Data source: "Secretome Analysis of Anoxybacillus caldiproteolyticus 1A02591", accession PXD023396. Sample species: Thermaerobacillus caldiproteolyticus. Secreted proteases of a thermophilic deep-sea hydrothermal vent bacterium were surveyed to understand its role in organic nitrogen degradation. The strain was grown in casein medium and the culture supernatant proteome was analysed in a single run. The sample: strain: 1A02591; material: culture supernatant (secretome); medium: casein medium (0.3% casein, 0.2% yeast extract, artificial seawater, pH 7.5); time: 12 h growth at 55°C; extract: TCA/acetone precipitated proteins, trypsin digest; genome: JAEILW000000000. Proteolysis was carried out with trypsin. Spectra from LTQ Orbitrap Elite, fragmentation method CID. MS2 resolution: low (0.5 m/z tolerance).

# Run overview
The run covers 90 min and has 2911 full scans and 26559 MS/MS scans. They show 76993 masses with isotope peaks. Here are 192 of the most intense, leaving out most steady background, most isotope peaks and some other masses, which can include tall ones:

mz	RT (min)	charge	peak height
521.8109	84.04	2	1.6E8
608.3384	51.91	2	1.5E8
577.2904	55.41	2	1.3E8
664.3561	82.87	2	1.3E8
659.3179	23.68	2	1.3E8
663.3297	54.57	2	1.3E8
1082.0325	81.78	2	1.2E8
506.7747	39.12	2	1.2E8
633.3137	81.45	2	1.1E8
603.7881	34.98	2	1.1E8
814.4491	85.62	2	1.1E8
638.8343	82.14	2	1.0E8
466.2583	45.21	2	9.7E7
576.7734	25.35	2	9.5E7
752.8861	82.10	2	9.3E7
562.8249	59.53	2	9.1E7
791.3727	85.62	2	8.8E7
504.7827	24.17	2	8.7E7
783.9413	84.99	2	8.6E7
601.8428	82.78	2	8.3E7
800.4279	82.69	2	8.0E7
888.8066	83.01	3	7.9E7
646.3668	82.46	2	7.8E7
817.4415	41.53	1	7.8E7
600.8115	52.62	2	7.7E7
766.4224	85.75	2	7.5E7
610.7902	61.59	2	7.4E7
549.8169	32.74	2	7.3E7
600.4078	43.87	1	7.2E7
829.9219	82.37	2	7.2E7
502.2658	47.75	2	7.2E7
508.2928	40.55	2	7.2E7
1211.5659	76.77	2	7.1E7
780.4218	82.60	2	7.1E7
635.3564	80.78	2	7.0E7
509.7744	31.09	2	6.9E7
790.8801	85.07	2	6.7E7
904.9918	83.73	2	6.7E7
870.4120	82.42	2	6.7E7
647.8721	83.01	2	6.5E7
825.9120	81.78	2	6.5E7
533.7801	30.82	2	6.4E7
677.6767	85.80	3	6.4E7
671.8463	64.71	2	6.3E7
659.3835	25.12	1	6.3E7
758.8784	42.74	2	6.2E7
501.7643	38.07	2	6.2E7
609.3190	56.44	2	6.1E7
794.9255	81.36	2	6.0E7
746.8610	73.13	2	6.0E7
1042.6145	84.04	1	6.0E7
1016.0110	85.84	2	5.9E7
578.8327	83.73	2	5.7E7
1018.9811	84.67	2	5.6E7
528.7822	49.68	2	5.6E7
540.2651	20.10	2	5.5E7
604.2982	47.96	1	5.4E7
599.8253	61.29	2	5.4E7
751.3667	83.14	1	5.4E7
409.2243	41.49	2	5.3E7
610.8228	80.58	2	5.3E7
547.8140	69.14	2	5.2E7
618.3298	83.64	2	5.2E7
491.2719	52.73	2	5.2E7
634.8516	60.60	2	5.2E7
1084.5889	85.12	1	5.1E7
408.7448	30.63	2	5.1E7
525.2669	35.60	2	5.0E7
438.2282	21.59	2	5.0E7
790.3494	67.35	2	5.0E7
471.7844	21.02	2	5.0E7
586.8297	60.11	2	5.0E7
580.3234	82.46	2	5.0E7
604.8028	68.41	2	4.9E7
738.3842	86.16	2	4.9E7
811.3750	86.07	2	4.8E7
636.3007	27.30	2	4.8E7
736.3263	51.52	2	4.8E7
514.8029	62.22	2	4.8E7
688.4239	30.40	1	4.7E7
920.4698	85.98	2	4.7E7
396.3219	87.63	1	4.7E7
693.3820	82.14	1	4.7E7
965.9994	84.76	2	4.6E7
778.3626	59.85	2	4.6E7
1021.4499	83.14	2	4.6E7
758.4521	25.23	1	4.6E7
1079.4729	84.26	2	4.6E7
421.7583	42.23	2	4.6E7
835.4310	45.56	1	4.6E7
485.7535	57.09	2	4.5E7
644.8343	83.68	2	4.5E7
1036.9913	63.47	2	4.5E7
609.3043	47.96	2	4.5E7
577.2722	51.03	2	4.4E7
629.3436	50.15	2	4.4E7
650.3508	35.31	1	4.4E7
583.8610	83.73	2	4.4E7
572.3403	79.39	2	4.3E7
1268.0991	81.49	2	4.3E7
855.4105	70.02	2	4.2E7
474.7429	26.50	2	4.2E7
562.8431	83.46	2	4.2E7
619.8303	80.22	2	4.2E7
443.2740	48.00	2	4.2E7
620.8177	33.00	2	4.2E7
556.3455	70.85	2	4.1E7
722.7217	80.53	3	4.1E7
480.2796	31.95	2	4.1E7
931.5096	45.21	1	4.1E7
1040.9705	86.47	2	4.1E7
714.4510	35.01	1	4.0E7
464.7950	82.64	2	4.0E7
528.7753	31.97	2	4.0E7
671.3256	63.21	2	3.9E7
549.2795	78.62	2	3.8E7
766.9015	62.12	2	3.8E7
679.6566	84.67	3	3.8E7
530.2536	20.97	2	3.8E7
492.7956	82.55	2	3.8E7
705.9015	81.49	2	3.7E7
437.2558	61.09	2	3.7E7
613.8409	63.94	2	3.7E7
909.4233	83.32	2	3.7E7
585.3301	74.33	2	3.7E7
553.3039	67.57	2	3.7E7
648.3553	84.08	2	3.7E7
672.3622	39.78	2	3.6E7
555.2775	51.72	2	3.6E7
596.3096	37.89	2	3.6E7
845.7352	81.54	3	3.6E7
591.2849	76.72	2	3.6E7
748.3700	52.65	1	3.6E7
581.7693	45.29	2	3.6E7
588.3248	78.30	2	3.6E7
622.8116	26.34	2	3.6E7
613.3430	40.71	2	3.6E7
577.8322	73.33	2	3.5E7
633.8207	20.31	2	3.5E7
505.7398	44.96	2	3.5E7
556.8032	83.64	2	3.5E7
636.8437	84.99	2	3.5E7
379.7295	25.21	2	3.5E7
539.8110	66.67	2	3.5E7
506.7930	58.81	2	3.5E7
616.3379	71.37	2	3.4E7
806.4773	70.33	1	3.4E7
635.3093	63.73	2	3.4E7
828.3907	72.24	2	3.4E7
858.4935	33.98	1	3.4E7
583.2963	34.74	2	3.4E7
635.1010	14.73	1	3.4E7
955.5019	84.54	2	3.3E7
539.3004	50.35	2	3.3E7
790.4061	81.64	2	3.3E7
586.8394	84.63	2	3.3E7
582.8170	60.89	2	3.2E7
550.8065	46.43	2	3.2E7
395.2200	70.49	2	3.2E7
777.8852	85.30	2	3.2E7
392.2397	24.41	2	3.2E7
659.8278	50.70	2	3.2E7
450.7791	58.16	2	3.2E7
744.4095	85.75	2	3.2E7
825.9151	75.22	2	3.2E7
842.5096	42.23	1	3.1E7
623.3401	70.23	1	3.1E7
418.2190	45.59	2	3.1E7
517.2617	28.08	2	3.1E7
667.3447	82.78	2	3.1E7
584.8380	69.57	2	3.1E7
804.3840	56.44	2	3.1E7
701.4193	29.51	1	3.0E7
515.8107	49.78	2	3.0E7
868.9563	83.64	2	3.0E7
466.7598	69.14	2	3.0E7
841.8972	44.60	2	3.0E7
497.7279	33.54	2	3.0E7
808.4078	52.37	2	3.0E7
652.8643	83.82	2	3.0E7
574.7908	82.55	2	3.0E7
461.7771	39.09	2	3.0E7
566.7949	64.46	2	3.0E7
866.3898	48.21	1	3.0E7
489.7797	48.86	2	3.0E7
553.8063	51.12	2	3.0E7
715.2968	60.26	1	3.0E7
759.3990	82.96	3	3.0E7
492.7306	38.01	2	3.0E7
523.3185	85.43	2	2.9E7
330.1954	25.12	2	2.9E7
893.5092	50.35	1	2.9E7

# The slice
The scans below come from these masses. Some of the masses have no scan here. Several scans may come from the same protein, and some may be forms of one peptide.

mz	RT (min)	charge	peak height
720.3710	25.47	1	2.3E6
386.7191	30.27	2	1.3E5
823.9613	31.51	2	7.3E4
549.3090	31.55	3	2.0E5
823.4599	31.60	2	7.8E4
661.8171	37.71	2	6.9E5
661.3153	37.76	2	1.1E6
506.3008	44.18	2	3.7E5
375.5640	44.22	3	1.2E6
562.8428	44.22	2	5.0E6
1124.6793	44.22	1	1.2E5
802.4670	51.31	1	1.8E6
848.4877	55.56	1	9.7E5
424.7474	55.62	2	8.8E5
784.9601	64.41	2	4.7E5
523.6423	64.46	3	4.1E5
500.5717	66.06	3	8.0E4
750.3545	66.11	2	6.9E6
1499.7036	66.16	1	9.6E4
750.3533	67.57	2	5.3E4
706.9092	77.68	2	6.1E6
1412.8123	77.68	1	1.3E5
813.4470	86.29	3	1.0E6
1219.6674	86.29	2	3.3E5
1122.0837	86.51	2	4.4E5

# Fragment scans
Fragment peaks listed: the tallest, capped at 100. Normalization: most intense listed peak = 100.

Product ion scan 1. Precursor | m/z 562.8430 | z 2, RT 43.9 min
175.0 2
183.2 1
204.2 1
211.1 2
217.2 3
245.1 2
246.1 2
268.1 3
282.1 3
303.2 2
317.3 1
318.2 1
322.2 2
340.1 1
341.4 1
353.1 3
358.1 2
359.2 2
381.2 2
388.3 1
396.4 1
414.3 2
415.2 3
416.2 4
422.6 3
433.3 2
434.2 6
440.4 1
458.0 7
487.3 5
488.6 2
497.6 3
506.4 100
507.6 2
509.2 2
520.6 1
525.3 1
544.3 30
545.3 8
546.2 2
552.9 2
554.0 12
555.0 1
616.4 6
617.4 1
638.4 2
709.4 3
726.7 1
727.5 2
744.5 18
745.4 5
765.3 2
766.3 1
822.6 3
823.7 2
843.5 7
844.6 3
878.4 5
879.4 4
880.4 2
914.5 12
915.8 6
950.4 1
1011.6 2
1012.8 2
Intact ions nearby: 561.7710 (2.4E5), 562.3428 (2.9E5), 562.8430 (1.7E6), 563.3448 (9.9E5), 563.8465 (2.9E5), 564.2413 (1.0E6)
Candidate: IPAVQEAIKR
Confidence in the match: 0.99
Peak assignments: 175.0: y1 | 303.2: y2 | 416.2: y3 | 487.3: y4 | 616.4: y5 | 744.5: y6 | 843.5: y7 | 914.5: y8 | 458.0: y8++ | 506.4: y9++ | 211.1: b2 | 282.1: b3 | 509.2: b5 | 709.4: b7 | 822.6: b8 | 554.0: precursor-H2O++ | 617.4: y5 iso1 | 745.4: y6 iso1 | 823.7: b8 iso1 | 844.6: y7 iso1

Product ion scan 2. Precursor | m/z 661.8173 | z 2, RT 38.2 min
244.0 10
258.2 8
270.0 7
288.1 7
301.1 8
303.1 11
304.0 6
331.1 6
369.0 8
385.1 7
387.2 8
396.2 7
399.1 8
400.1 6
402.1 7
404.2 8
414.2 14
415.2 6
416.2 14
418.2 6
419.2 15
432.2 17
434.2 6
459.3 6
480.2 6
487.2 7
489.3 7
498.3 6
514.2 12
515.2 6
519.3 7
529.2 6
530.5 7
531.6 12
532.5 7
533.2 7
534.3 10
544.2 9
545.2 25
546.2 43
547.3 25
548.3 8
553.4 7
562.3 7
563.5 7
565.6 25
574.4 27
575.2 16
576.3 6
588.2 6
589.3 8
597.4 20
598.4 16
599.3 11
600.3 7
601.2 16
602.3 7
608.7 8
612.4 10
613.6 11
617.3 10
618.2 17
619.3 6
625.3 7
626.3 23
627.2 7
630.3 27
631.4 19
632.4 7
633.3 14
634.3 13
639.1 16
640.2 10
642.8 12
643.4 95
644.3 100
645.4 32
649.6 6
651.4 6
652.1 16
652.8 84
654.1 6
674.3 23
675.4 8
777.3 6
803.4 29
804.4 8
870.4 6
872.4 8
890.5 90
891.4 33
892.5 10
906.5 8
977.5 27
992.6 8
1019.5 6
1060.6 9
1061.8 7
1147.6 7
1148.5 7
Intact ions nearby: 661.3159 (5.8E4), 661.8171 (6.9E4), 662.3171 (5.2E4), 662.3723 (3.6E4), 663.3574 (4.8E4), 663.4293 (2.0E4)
Candidate: SSSGLSEEEIQR with an M+1 precursor
Confidence in the match: 0.99
Peak assignments: 303.1: y2 | 416.2: y3 | 545.2: y4 | 674.3: y5 | 803.4: y6 | 890.5: y7 | 1060.6: y9 | 574.4: y10++ | 432.2: b5 | 519.3: b6 | 777.3: b8 | 906.5: b9 | 1019.5: b10 | 399.1: y3-NH3 | 872.4: y7-H2O | 244.0: b3-H2O | 301.1: b4-H2O | 414.2: b5-H2O | 630.3: b7-H2O | 404.2: a5 | 675.4: y5 iso1 | 804.4: y6 iso1 | 891.4: y7 iso1 | 1061.8: y9 iso1

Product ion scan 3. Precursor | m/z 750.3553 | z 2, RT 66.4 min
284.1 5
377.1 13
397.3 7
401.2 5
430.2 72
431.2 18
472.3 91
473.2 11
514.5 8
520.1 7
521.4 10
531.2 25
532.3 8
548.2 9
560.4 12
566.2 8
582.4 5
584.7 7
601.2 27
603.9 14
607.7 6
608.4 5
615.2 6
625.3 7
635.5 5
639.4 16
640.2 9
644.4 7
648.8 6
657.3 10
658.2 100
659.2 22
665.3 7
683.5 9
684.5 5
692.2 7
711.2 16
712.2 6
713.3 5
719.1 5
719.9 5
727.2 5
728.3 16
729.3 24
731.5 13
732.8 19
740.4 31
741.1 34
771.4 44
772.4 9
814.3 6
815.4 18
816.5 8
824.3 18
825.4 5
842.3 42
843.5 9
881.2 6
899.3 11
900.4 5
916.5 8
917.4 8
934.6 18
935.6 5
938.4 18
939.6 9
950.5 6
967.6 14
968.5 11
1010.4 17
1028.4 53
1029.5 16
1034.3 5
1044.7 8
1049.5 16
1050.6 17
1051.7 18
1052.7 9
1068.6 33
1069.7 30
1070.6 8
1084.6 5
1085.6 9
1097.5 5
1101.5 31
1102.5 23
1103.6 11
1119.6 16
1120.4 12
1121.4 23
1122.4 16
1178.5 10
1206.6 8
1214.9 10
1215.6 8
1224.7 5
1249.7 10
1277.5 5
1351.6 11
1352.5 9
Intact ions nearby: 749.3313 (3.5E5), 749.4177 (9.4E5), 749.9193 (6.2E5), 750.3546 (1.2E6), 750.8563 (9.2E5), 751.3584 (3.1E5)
Candidate: SYAEDYLGEPVTR
Confidence in the match: 0.99
Peak assignments: 472.3: y4 | 601.2: y5 | 658.2: y6 | 771.4: y7 | 934.6: y8 | 1049.5: y9 | 1178.5: y10 | 625.3: y11++ | 566.2: b5 | 729.3: b6 | 842.3: b7 | 899.3: b8 | 1028.4: b9 | 1224.7: b11 | 548.2: b5-H2O | 711.2: b6-H2O | 824.3: b7-H2O | 881.2: b8-H2O | 1010.4: b9-H2O | 1206.6: b11-H2O | 814.3: a7 | 1097.5: a10 | 741.1: precursor-H2O++ | 473.2: y4 iso1 | 659.2: y6 iso1 | 712.2: b6-H2O iso1 | 772.4: y7 iso1 | 825.4: b7-H2O iso1 | 843.5: b7 iso1 | 900.4: b8 iso1 | 935.6: y8 iso1 | 1029.5: b9 iso1

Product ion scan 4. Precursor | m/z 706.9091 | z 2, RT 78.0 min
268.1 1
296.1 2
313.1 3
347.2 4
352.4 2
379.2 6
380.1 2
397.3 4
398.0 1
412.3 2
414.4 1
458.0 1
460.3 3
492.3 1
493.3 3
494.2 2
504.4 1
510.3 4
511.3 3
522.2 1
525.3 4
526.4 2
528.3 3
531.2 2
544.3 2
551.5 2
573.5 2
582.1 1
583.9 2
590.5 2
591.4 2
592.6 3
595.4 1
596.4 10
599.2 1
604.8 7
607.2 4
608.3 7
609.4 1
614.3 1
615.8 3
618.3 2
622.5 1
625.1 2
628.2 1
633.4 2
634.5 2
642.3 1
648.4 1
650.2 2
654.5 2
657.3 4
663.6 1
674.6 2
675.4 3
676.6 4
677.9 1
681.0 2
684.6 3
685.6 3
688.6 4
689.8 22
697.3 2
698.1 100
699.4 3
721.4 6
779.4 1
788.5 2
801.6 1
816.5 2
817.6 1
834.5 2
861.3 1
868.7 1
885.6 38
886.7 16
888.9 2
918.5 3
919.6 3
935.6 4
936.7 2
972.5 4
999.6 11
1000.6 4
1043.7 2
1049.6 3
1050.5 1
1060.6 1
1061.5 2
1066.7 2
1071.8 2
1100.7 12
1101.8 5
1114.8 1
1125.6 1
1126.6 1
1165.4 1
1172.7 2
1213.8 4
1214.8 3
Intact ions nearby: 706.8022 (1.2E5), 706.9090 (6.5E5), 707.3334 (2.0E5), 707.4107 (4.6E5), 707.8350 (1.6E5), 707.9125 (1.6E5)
Candidate: QAITNPNTIISIK
Confidence in the match: 0.99
Peak assignments: 347.2: y3 | 460.3: y4 | 885.6: y8 | 999.6: y9 | 1100.7: y10 | 1213.8: y11 | 528.3: b5 | 1066.7: b10 | 397.3: b4-NH3 | 510.3: b5-H2O | 721.4: b7-H2O | 935.6: b9-H2O | 1049.6: b10-NH3 | 698.1: precursor-H2O++ | 886.7: y8 iso1 | 936.7: b9-H2O iso1 | 1000.6: y9 iso1 | 1050.5: b10-NH3 iso1 | 1101.8: y10 iso1 | 1214.8: y11 iso1

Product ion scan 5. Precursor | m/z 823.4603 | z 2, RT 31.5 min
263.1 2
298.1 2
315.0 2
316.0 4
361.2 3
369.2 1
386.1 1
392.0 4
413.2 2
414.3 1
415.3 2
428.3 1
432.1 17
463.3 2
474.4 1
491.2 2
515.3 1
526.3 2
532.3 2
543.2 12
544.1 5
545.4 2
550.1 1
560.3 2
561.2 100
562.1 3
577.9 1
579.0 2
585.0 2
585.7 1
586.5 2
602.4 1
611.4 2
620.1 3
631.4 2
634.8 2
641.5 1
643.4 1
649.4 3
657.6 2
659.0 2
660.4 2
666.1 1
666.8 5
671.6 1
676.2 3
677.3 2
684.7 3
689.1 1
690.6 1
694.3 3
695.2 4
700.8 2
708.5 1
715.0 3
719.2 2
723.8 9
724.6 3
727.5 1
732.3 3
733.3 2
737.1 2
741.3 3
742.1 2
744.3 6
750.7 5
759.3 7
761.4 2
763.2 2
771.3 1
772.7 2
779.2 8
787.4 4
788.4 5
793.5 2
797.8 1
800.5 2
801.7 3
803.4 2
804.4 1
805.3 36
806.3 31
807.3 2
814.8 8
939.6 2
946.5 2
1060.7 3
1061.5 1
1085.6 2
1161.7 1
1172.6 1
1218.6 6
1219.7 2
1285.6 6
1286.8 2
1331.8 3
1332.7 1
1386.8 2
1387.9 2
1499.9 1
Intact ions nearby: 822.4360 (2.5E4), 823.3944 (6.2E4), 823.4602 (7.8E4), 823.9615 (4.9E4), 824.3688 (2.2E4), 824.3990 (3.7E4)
Candidate: AKDLGTNKEQSITIK
Confidence in the match: 0.99
Peak assignments: 361.2: y3 | 561.2: y5 | 1060.7: y9 | 1218.6: y11 | 1331.8: y12 | 723.8: y13++ | 1285.6: b12 | 779.2: y14-H2O++ | 939.6: b9-H2O | 543.2: y5-H2O or b10++ | 562.1: y5 iso1 | 1061.5: y9 iso1 | 1219.7: y11 iso1 | 1286.8: b12 iso1 | 1332.7: y12 iso1

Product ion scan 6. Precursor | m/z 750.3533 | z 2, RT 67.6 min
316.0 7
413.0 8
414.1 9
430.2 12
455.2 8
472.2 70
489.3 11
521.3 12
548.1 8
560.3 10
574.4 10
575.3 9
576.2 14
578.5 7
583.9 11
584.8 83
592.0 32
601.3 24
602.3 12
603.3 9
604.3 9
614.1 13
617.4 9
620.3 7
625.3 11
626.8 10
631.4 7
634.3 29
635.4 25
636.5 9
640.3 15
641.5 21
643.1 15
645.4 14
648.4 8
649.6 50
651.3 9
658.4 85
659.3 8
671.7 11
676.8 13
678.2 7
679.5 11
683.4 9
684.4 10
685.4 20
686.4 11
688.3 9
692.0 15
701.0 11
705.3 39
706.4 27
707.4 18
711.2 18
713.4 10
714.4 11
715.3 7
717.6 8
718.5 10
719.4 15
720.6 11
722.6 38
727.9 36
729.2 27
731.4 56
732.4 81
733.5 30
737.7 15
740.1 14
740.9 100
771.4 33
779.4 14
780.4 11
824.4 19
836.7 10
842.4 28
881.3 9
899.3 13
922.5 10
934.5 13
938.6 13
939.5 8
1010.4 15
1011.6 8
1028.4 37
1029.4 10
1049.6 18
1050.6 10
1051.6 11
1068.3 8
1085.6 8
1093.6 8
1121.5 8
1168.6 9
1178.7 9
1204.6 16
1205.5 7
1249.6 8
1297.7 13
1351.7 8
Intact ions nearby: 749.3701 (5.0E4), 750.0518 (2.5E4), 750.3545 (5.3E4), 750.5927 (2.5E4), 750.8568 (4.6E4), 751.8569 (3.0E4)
The same precursor as scan 3. Shared peaks include scan 3's y4, y5, y6, y7, y8, y9, y10 and y11++.
Candidate: SYAEDYLGEPVTR
Confidence in the match: 0.99
Peak assignments: 472.2: y4 | 601.3: y5 | 658.4: y6 | 771.4: y7 | 934.5: y8 | 1049.6: y9 | 1178.7: y10 | 1249.6: y11 | 625.3: y11++ | 729.2: b6 | 842.4: b7 | 899.3: b8 | 1028.4: b9 | 455.2: y4-NH3 | 548.1: b5-H2O | 711.2: b6-H2O | 824.4: b7-H2O | 881.3: b8-H2O | 1010.4: b9-H2O | 740.9: precursor-H2O++ | 602.3: y5 iso1 | 659.3: y6 iso1 | 1011.6: b9-H2O iso1 | 1029.4: b9 iso1 | 1050.6: y9 iso1

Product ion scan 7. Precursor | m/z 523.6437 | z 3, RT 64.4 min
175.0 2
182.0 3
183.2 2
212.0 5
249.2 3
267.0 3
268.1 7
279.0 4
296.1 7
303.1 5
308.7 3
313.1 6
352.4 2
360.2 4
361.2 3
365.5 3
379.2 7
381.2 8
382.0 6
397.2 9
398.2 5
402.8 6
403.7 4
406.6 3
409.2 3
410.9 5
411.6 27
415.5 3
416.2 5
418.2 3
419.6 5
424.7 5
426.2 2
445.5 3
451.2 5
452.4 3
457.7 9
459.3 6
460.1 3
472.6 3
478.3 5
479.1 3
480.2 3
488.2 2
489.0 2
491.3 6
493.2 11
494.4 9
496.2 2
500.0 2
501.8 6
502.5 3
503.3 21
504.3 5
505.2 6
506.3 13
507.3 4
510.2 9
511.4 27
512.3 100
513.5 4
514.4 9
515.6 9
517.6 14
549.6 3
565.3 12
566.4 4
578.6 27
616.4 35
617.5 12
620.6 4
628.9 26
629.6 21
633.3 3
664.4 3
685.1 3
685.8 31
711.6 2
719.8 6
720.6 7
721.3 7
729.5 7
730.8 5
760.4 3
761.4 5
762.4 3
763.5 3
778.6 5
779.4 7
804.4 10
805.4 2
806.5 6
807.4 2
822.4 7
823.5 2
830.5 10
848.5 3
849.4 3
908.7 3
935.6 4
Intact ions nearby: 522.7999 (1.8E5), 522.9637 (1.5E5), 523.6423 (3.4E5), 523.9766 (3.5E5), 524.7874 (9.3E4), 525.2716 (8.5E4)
Candidate: QAITNPNTIISIKR
Confidence in the match: 0.99
Peak assignments: 303.1: y2 | 503.3: y4 | 616.4: y5 | 729.5: y6 | 830.5: y7 | 578.6: y10++ | 628.9: y11++ | 685.8: y12++ | 457.7: y12+++ | 512.3: y9-H2O++ | 397.2: b4-NH3 | 510.2: b5-H2O | 517.6: precursor-H2O+++ | 504.3: y4 iso1 | 617.5: y5 iso1

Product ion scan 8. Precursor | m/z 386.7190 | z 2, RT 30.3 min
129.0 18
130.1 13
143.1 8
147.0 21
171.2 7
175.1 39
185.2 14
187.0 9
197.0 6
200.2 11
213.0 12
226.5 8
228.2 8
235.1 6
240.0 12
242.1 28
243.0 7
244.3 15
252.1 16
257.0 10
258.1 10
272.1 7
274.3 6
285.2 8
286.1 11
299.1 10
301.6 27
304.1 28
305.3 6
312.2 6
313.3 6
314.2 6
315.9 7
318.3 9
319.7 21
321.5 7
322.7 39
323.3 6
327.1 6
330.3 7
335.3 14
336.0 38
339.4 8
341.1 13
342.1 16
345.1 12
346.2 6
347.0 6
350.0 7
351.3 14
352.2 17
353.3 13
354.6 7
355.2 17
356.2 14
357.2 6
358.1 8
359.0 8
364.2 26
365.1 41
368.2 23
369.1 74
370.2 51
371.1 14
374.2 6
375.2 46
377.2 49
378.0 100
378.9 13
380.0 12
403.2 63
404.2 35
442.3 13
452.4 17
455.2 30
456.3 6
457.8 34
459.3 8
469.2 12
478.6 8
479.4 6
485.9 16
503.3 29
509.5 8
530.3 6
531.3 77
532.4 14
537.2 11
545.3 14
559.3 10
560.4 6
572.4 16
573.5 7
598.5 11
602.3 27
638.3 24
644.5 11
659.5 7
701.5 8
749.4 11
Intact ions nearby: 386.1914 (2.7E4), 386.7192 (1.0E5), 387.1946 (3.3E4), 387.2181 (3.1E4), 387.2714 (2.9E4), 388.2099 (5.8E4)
Candidate: AGLQVER
Confidence in the match: 0.99
Peak assignments: 175.1: y1 | 304.1: y2 | 403.2: y3 | 531.3: y4 | 322.7: y5++ | 351.3: y6++ | 129.0: b2 | 242.1: b3 | 469.2: b5 | 352.2: b4-H2O | 378.0: precursor-H2O++ | 532.4: y4 iso1

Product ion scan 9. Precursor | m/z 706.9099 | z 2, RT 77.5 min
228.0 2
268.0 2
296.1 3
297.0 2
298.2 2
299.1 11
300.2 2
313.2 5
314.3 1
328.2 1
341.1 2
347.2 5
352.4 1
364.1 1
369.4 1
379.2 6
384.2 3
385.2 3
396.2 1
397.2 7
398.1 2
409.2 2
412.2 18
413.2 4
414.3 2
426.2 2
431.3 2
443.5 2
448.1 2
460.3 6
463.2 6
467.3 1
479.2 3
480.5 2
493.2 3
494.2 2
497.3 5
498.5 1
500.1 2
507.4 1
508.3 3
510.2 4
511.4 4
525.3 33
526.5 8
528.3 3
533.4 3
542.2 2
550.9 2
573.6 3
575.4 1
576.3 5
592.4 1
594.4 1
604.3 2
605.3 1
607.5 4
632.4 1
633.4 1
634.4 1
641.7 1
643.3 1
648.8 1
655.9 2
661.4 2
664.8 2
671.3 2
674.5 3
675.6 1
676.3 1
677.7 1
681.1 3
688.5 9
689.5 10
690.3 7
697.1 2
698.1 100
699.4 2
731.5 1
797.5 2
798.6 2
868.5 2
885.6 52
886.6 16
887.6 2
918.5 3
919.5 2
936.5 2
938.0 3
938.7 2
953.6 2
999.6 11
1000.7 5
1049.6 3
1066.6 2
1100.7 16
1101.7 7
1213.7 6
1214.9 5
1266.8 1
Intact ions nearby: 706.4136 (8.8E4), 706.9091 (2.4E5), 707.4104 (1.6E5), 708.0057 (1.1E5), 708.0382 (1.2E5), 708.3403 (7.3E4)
Same precursor as scan 4. The peaks in common include scan 4's b5, y3, y4, y8, y9, y10 and y11.
Candidate: QAITNPNTIISIK
Confidence in the match: 0.99
Peak assignments: 347.2: y3 | 460.3: y4 | 674.5: y6 | 885.6: y8 | 999.6: y9 | 1100.7: y10 | 1213.7: y11 | 313.2: b3 | 528.3: b5 | 296.1: b3-NH3 | 397.2: b4-NH3 | 510.2: b5-H2O | 1049.6: b10-NH3 | 698.1: precursor-H2O++ | 398.1: b4-NH3 iso1 | 675.6: y6 iso1 | 886.6: y8 iso1 | 1000.7: y9 iso1 | 1101.7: y10 iso1

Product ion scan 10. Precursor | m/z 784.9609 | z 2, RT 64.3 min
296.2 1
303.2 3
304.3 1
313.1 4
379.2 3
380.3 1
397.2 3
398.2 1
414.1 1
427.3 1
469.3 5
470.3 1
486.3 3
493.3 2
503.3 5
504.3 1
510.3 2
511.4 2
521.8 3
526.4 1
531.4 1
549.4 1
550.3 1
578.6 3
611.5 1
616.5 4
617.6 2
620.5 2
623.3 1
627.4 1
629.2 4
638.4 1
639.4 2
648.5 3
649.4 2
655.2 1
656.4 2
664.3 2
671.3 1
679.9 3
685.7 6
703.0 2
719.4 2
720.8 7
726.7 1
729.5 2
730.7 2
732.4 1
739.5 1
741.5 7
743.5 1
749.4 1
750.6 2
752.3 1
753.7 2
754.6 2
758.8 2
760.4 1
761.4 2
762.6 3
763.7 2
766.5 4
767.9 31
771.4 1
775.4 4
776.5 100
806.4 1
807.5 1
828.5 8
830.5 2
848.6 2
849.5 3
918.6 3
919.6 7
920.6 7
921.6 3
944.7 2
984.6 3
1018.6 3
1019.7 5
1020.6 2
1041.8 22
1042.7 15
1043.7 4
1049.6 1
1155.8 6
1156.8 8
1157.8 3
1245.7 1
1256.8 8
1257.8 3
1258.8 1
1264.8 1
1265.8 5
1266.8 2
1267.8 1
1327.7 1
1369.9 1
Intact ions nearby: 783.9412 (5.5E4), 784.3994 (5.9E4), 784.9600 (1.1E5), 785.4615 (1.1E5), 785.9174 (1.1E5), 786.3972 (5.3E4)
Same neutral mass as scan 7, in a different charge state and at about the same time. Shared peaks include scan 7's y2, y4, y5, y6, y10++ and y11++.
Candidate: QAITNPNTIISIKR
Confidence in the match: 0.99
Peak assignments: 303.2: y2 | 503.3: y4 | 616.5: y5 | 729.5: y6 | 1041.8: y9 | 1155.8: y10 | 578.6: y10++ | 1256.8: y11 | 629.2: y11++ | 313.1: b3 | 486.3: y4-NH3 | 397.2: b4-NH3 | 510.3: b5-H2O | 398.2: b4-NH3 iso1 | 504.3: y4 iso1 | 617.6: y5 iso1 | 1042.7: y9 iso1 | 1257.8: y11 iso1

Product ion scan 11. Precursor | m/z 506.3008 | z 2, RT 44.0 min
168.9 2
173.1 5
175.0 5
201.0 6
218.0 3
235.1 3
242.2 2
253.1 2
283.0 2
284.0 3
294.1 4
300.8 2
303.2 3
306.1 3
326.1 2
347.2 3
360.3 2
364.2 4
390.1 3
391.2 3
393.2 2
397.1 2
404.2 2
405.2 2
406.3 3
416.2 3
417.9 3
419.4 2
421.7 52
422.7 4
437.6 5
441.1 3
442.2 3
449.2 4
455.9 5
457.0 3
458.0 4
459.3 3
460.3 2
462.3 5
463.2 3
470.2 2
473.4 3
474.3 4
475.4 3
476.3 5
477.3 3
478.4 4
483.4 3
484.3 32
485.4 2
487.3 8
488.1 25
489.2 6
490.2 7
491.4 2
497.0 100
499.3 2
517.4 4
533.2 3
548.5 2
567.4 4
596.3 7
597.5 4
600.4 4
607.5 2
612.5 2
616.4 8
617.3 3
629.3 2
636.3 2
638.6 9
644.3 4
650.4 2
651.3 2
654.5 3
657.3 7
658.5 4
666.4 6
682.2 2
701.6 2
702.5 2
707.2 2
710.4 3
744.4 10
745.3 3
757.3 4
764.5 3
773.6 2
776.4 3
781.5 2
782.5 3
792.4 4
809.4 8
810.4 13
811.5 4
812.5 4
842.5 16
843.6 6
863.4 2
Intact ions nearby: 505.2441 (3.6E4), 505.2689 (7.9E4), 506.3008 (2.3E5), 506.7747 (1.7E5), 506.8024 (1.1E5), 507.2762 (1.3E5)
Against scan 1, the neutral mass is about 113.08 Da lighter. Shared peaks include scan 1's y1, y2, y3, y4, y5 and y6. Shifted by that mass: that scan's b7 to 596.3 (b6 here).
Candidate: PAVQEAIKR
Confidence in the match: 0.99
Peak assignments: 175.0: y1 | 303.2: y2 | 416.2: y3 | 487.3: y4 | 616.4: y5 | 744.4: y6 | 596.3: b6 | 809.4: a8 | 497.0: precursor-H2O++ | 617.3: y5 iso1 | 745.3: y6 iso1

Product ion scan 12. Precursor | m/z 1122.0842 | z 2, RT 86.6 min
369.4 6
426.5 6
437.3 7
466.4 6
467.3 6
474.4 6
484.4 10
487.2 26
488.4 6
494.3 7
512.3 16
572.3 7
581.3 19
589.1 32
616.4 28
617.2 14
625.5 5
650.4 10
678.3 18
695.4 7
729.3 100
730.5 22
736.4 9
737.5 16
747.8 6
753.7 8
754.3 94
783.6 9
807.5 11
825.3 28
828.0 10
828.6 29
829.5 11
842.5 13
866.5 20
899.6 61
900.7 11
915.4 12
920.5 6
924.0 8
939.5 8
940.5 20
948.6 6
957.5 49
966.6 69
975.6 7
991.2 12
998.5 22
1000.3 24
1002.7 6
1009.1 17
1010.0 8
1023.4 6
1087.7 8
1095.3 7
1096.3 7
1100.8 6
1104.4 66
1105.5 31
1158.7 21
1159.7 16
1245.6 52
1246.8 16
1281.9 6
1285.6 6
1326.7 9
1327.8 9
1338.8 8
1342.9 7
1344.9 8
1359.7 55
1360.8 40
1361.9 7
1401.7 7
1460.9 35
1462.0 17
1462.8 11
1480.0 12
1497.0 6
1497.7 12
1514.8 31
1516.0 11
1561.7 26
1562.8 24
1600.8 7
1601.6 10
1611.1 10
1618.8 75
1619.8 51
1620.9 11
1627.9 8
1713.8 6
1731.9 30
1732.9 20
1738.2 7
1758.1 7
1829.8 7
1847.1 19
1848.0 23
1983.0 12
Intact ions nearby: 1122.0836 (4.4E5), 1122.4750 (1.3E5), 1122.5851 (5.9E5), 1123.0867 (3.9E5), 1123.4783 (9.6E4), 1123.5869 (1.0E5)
Candidate: IIGIDLGTTNSC(cam)VAVLEGGEPK
Confidence in the match: 0.99
Peak assignments: 487.2: y5 | 616.4: y6 | 729.3: y7 | 899.6: y9 | 1158.7: y11 | 1245.6: y12 | 1359.7: y13 | 1460.9: y14 | 1561.7: y15 | 1618.8: y16 | 1731.9: y17 | 924.0: y18++ | 1009.1: y20++ | 512.3: b5 | 625.5: b6 | 1514.8: b15 | 1627.9: b16 | 1600.8: y16-H2O | 1713.8: y17-H2O | 1829.8: y18-NH3 | 494.3: b5-H2O | 866.5: b9-H2O | 1326.7: b13-H2O | 1497.7: b15-NH3 | 1983.0: b20-NH3 | 484.4: a5 | 998.5: y10 or b10 | 730.5: y7 iso1 | 900.7: y9 iso1 | 1159.7: y11 iso1 | 1246.8: y12 iso1 | 1327.8: b13-H2O iso1 | 1360.8: y13 iso1 | 1462.0: y14 iso1 | 1516.0: b15 iso1 | 1562.8: y15 iso1 | 1619.8: y16 iso1 | 1732.9: y17 iso1

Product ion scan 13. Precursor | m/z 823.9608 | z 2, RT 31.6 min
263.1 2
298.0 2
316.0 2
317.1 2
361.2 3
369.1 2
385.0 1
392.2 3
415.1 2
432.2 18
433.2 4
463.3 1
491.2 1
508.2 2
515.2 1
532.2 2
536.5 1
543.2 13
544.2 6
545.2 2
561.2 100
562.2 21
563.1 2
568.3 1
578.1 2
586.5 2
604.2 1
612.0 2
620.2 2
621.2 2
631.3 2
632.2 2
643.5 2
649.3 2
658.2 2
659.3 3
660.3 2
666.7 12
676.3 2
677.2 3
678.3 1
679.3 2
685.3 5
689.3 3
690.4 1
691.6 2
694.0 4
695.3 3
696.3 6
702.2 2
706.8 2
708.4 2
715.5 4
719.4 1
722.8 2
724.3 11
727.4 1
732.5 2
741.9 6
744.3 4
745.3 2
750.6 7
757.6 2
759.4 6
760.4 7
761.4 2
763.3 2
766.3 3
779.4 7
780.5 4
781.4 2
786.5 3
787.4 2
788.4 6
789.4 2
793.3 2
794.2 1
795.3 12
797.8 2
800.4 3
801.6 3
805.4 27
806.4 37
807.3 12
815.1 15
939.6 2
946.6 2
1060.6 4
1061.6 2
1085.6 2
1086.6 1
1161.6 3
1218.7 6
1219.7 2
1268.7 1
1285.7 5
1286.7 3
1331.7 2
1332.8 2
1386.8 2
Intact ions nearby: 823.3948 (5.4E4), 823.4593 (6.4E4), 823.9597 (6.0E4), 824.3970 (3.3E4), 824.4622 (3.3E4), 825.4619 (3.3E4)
Candidate: AKDLGTNKEQSITIK with an M+1 precursor
Confidence in the match: 0.99
Peak assignments: 361.2: y3 | 561.2: y5 | 689.3: y6 | 946.6: y8 | 1060.6: y9 | 1161.6: y10 | 1218.7: y11 | 666.7: y12++ | 724.3: y13++ | 586.5: b6 | 1085.6: b10 | 1285.7: b12 | 543.2: b10++ or y5-H2O | 562.2: y5 iso1 | 690.4: y6 iso1 | 1061.6: y9 iso1 | 1086.6: b10 iso1 | 1219.7: y11 iso1 | 1286.7: b12 iso1

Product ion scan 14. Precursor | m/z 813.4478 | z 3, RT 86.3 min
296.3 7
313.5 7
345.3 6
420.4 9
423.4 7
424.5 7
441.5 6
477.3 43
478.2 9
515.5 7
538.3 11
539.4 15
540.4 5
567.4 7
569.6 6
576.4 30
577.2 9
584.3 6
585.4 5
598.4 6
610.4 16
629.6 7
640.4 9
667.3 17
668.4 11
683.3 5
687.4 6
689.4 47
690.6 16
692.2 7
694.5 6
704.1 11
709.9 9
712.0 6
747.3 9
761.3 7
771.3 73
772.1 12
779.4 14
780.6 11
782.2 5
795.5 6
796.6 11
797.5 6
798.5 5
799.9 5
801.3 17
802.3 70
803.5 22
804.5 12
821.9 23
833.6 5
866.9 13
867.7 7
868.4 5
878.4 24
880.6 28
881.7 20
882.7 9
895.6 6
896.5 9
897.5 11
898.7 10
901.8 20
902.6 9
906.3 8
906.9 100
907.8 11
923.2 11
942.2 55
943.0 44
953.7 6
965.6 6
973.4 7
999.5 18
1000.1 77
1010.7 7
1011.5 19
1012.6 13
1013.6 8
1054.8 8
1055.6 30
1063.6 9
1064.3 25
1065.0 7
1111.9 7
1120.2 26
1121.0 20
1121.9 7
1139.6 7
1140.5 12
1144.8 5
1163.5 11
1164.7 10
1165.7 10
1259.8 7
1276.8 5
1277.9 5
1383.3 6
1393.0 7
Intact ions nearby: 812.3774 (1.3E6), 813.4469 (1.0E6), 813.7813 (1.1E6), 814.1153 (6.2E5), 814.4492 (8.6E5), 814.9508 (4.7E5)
Candidate: QALQDAGLTPADIDKVILVGGSTR
Confidence in the match: 0.99
Peak assignments: 477.3: y5 | 576.4: y6 | 689.4: y7 | 515.5: y10++ | 1144.8: y11 | 629.6: y12++ | 771.3: y15++ | 821.9: y16++ | 878.4: y17++ | 906.9: y18++ | 942.2: y19++ | 999.5: y20++ | 1063.6: y21++ | 1120.2: y22++ | 747.3: y22+++ | 897.5: y18-H2O++ | 296.3: b3-NH3 | 538.3: b5-H2O | 667.3: b7-NH3 | 779.4: b8-H2O | 880.6: b9-H2O | 923.2: b18-H2O++ | 478.2: y5 iso1 | 577.2: y6 iso1 | 690.6: y7 iso1 | 881.7: b9-H2O iso1

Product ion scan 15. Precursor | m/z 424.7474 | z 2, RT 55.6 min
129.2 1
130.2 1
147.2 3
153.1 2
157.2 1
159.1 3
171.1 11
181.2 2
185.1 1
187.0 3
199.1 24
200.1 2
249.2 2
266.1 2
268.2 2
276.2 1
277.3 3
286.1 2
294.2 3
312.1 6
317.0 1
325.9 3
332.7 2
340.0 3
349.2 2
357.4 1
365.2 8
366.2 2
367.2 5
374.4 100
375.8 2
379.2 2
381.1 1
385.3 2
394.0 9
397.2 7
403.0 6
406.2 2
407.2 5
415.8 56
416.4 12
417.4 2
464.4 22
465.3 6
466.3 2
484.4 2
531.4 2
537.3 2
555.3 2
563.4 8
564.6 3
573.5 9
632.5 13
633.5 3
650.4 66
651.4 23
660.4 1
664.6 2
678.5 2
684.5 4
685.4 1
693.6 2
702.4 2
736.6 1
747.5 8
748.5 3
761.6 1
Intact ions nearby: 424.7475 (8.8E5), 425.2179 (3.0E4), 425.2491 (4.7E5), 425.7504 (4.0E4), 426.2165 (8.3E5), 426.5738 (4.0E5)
Candidate: TPSVVAFK
Confidence in the match: 0.99
Peak assignments: 147.2: y1 | 294.2: y2 | 365.2: y3 | 464.4: y4 | 563.4: y5 | 650.4: y6 | 325.9: y6++ | 747.5: y7 | 374.4: y7++ | 199.1: b2 | 385.3: b4 | 277.3: y2-NH3 | 632.5: y6-H2O | 181.2: b2-H2O | 367.2: b4-H2O | 537.3: b6-H2O | 684.5: b7-H2O | 171.1: a2 | 415.8: precursor-H2O++ | 366.2: y3 iso1 | 465.3: y4 iso1 | 564.6: y5 iso1 | 651.4: y6 iso1 | 685.4: b7-H2O iso1 | 748.5: y7 iso1

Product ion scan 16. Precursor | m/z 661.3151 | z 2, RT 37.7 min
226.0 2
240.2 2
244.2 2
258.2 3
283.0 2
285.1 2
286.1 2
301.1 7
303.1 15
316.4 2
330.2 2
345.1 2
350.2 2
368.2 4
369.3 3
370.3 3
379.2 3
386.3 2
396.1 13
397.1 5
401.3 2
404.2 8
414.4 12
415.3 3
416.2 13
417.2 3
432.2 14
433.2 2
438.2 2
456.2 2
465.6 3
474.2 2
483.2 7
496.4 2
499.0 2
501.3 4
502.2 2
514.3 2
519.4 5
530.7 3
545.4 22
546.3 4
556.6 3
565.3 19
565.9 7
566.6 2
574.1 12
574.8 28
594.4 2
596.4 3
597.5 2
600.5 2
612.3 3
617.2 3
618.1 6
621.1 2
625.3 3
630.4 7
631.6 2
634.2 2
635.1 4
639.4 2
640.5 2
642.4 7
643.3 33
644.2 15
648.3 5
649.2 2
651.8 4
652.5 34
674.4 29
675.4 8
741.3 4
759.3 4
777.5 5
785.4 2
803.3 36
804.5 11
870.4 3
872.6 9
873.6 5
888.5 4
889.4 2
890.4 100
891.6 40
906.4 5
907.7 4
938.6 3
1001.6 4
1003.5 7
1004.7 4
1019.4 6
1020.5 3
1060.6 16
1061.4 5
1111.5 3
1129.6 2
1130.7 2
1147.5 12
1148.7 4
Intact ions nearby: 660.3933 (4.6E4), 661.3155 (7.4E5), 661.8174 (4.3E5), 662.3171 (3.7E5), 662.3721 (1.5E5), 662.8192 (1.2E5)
Candidate: SSSGLSEEEIQR
Confidence in the match: 0.99
Peak assignments: 303.1: y2 | 416.2: y3 | 545.4: y4 | 674.4: y5 | 803.3: y6 | 890.4: y7 | 1003.5: y8 | 1060.6: y9 | 432.2: b5 | 519.4: b6 | 648.3: b7 | 906.4: b9 | 1019.4: b10 | 565.3: y10-H2O++ | 301.1: b4-H2O | 630.4: b7-H2O | 759.3: b8-H2O | 404.2: a5 | 1147.5: y10 or b11 | 652.5: precursor-H2O++ | 417.2: y3 iso1 | 433.2: b5 iso1 | 546.3: y4 iso1 | 649.2: b7 iso1 | 675.4: y5 iso1 | 1004.7: y8 iso1 | 1020.5: b10 iso1 | 1061.4: y9 iso1

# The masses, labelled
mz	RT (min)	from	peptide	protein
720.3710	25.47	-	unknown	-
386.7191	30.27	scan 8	AGLQVER	dnaK
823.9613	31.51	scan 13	AKDLGTNKEQSITIK with an M+1 precursor	dnaK
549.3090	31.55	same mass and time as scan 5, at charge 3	AKDLGTNKEQSITIK	dnaK
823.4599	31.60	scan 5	AKDLGTNKEQSITIK	dnaK
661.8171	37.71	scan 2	SSSGLSEEEIQR with an M+1 precursor	dnaK
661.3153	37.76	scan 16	SSSGLSEEEIQR	dnaK
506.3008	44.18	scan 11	PAVQEAIKR	dnaK
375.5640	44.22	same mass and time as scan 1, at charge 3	IPAVQEAIKR	dnaK
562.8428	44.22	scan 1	IPAVQEAIKR	dnaK
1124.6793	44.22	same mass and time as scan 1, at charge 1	IPAVQEAIKR	dnaK
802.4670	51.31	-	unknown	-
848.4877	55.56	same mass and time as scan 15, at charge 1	TPSVVAFK	dnaK
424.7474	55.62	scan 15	TPSVVAFK	dnaK
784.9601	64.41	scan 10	QAITNPNTIISIKR	dnaK
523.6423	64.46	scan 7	QAITNPNTIISIKR	dnaK
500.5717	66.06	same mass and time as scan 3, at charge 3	SYAEDYLGEPVTR	dnaK
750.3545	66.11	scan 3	SYAEDYLGEPVTR	dnaK
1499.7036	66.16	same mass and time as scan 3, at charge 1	SYAEDYLGEPVTR	dnaK
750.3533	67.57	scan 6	SYAEDYLGEPVTR	dnaK
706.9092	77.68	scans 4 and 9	QAITNPNTIISIK	dnaK
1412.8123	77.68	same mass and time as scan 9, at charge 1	QAITNPNTIISIK	dnaK
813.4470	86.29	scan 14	QALQDAGLTPADIDKVILVGGSTR	dnaK
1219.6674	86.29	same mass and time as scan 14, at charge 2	QALQDAGLTPADIDKVILVGGSTR	dnaK
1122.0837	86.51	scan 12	IIGIDLGTTNSC(cam)VAVLEGGEPK	dnaK

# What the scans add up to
- Scans 1, 2, 3, 4, 5, 6, 7, 8, 9, 10, 11, 12, 13, 14, 15 and 16: 11 peptides of Chaperone protein DnaK (dnaK, A0A7W0BYK5, Thermaerobacillus caldiproteolyticus). These scans cover residues 4-25, 36-43, 56-69, 99-111, 135-141, 292-325 and 458-484 of its 610 residues.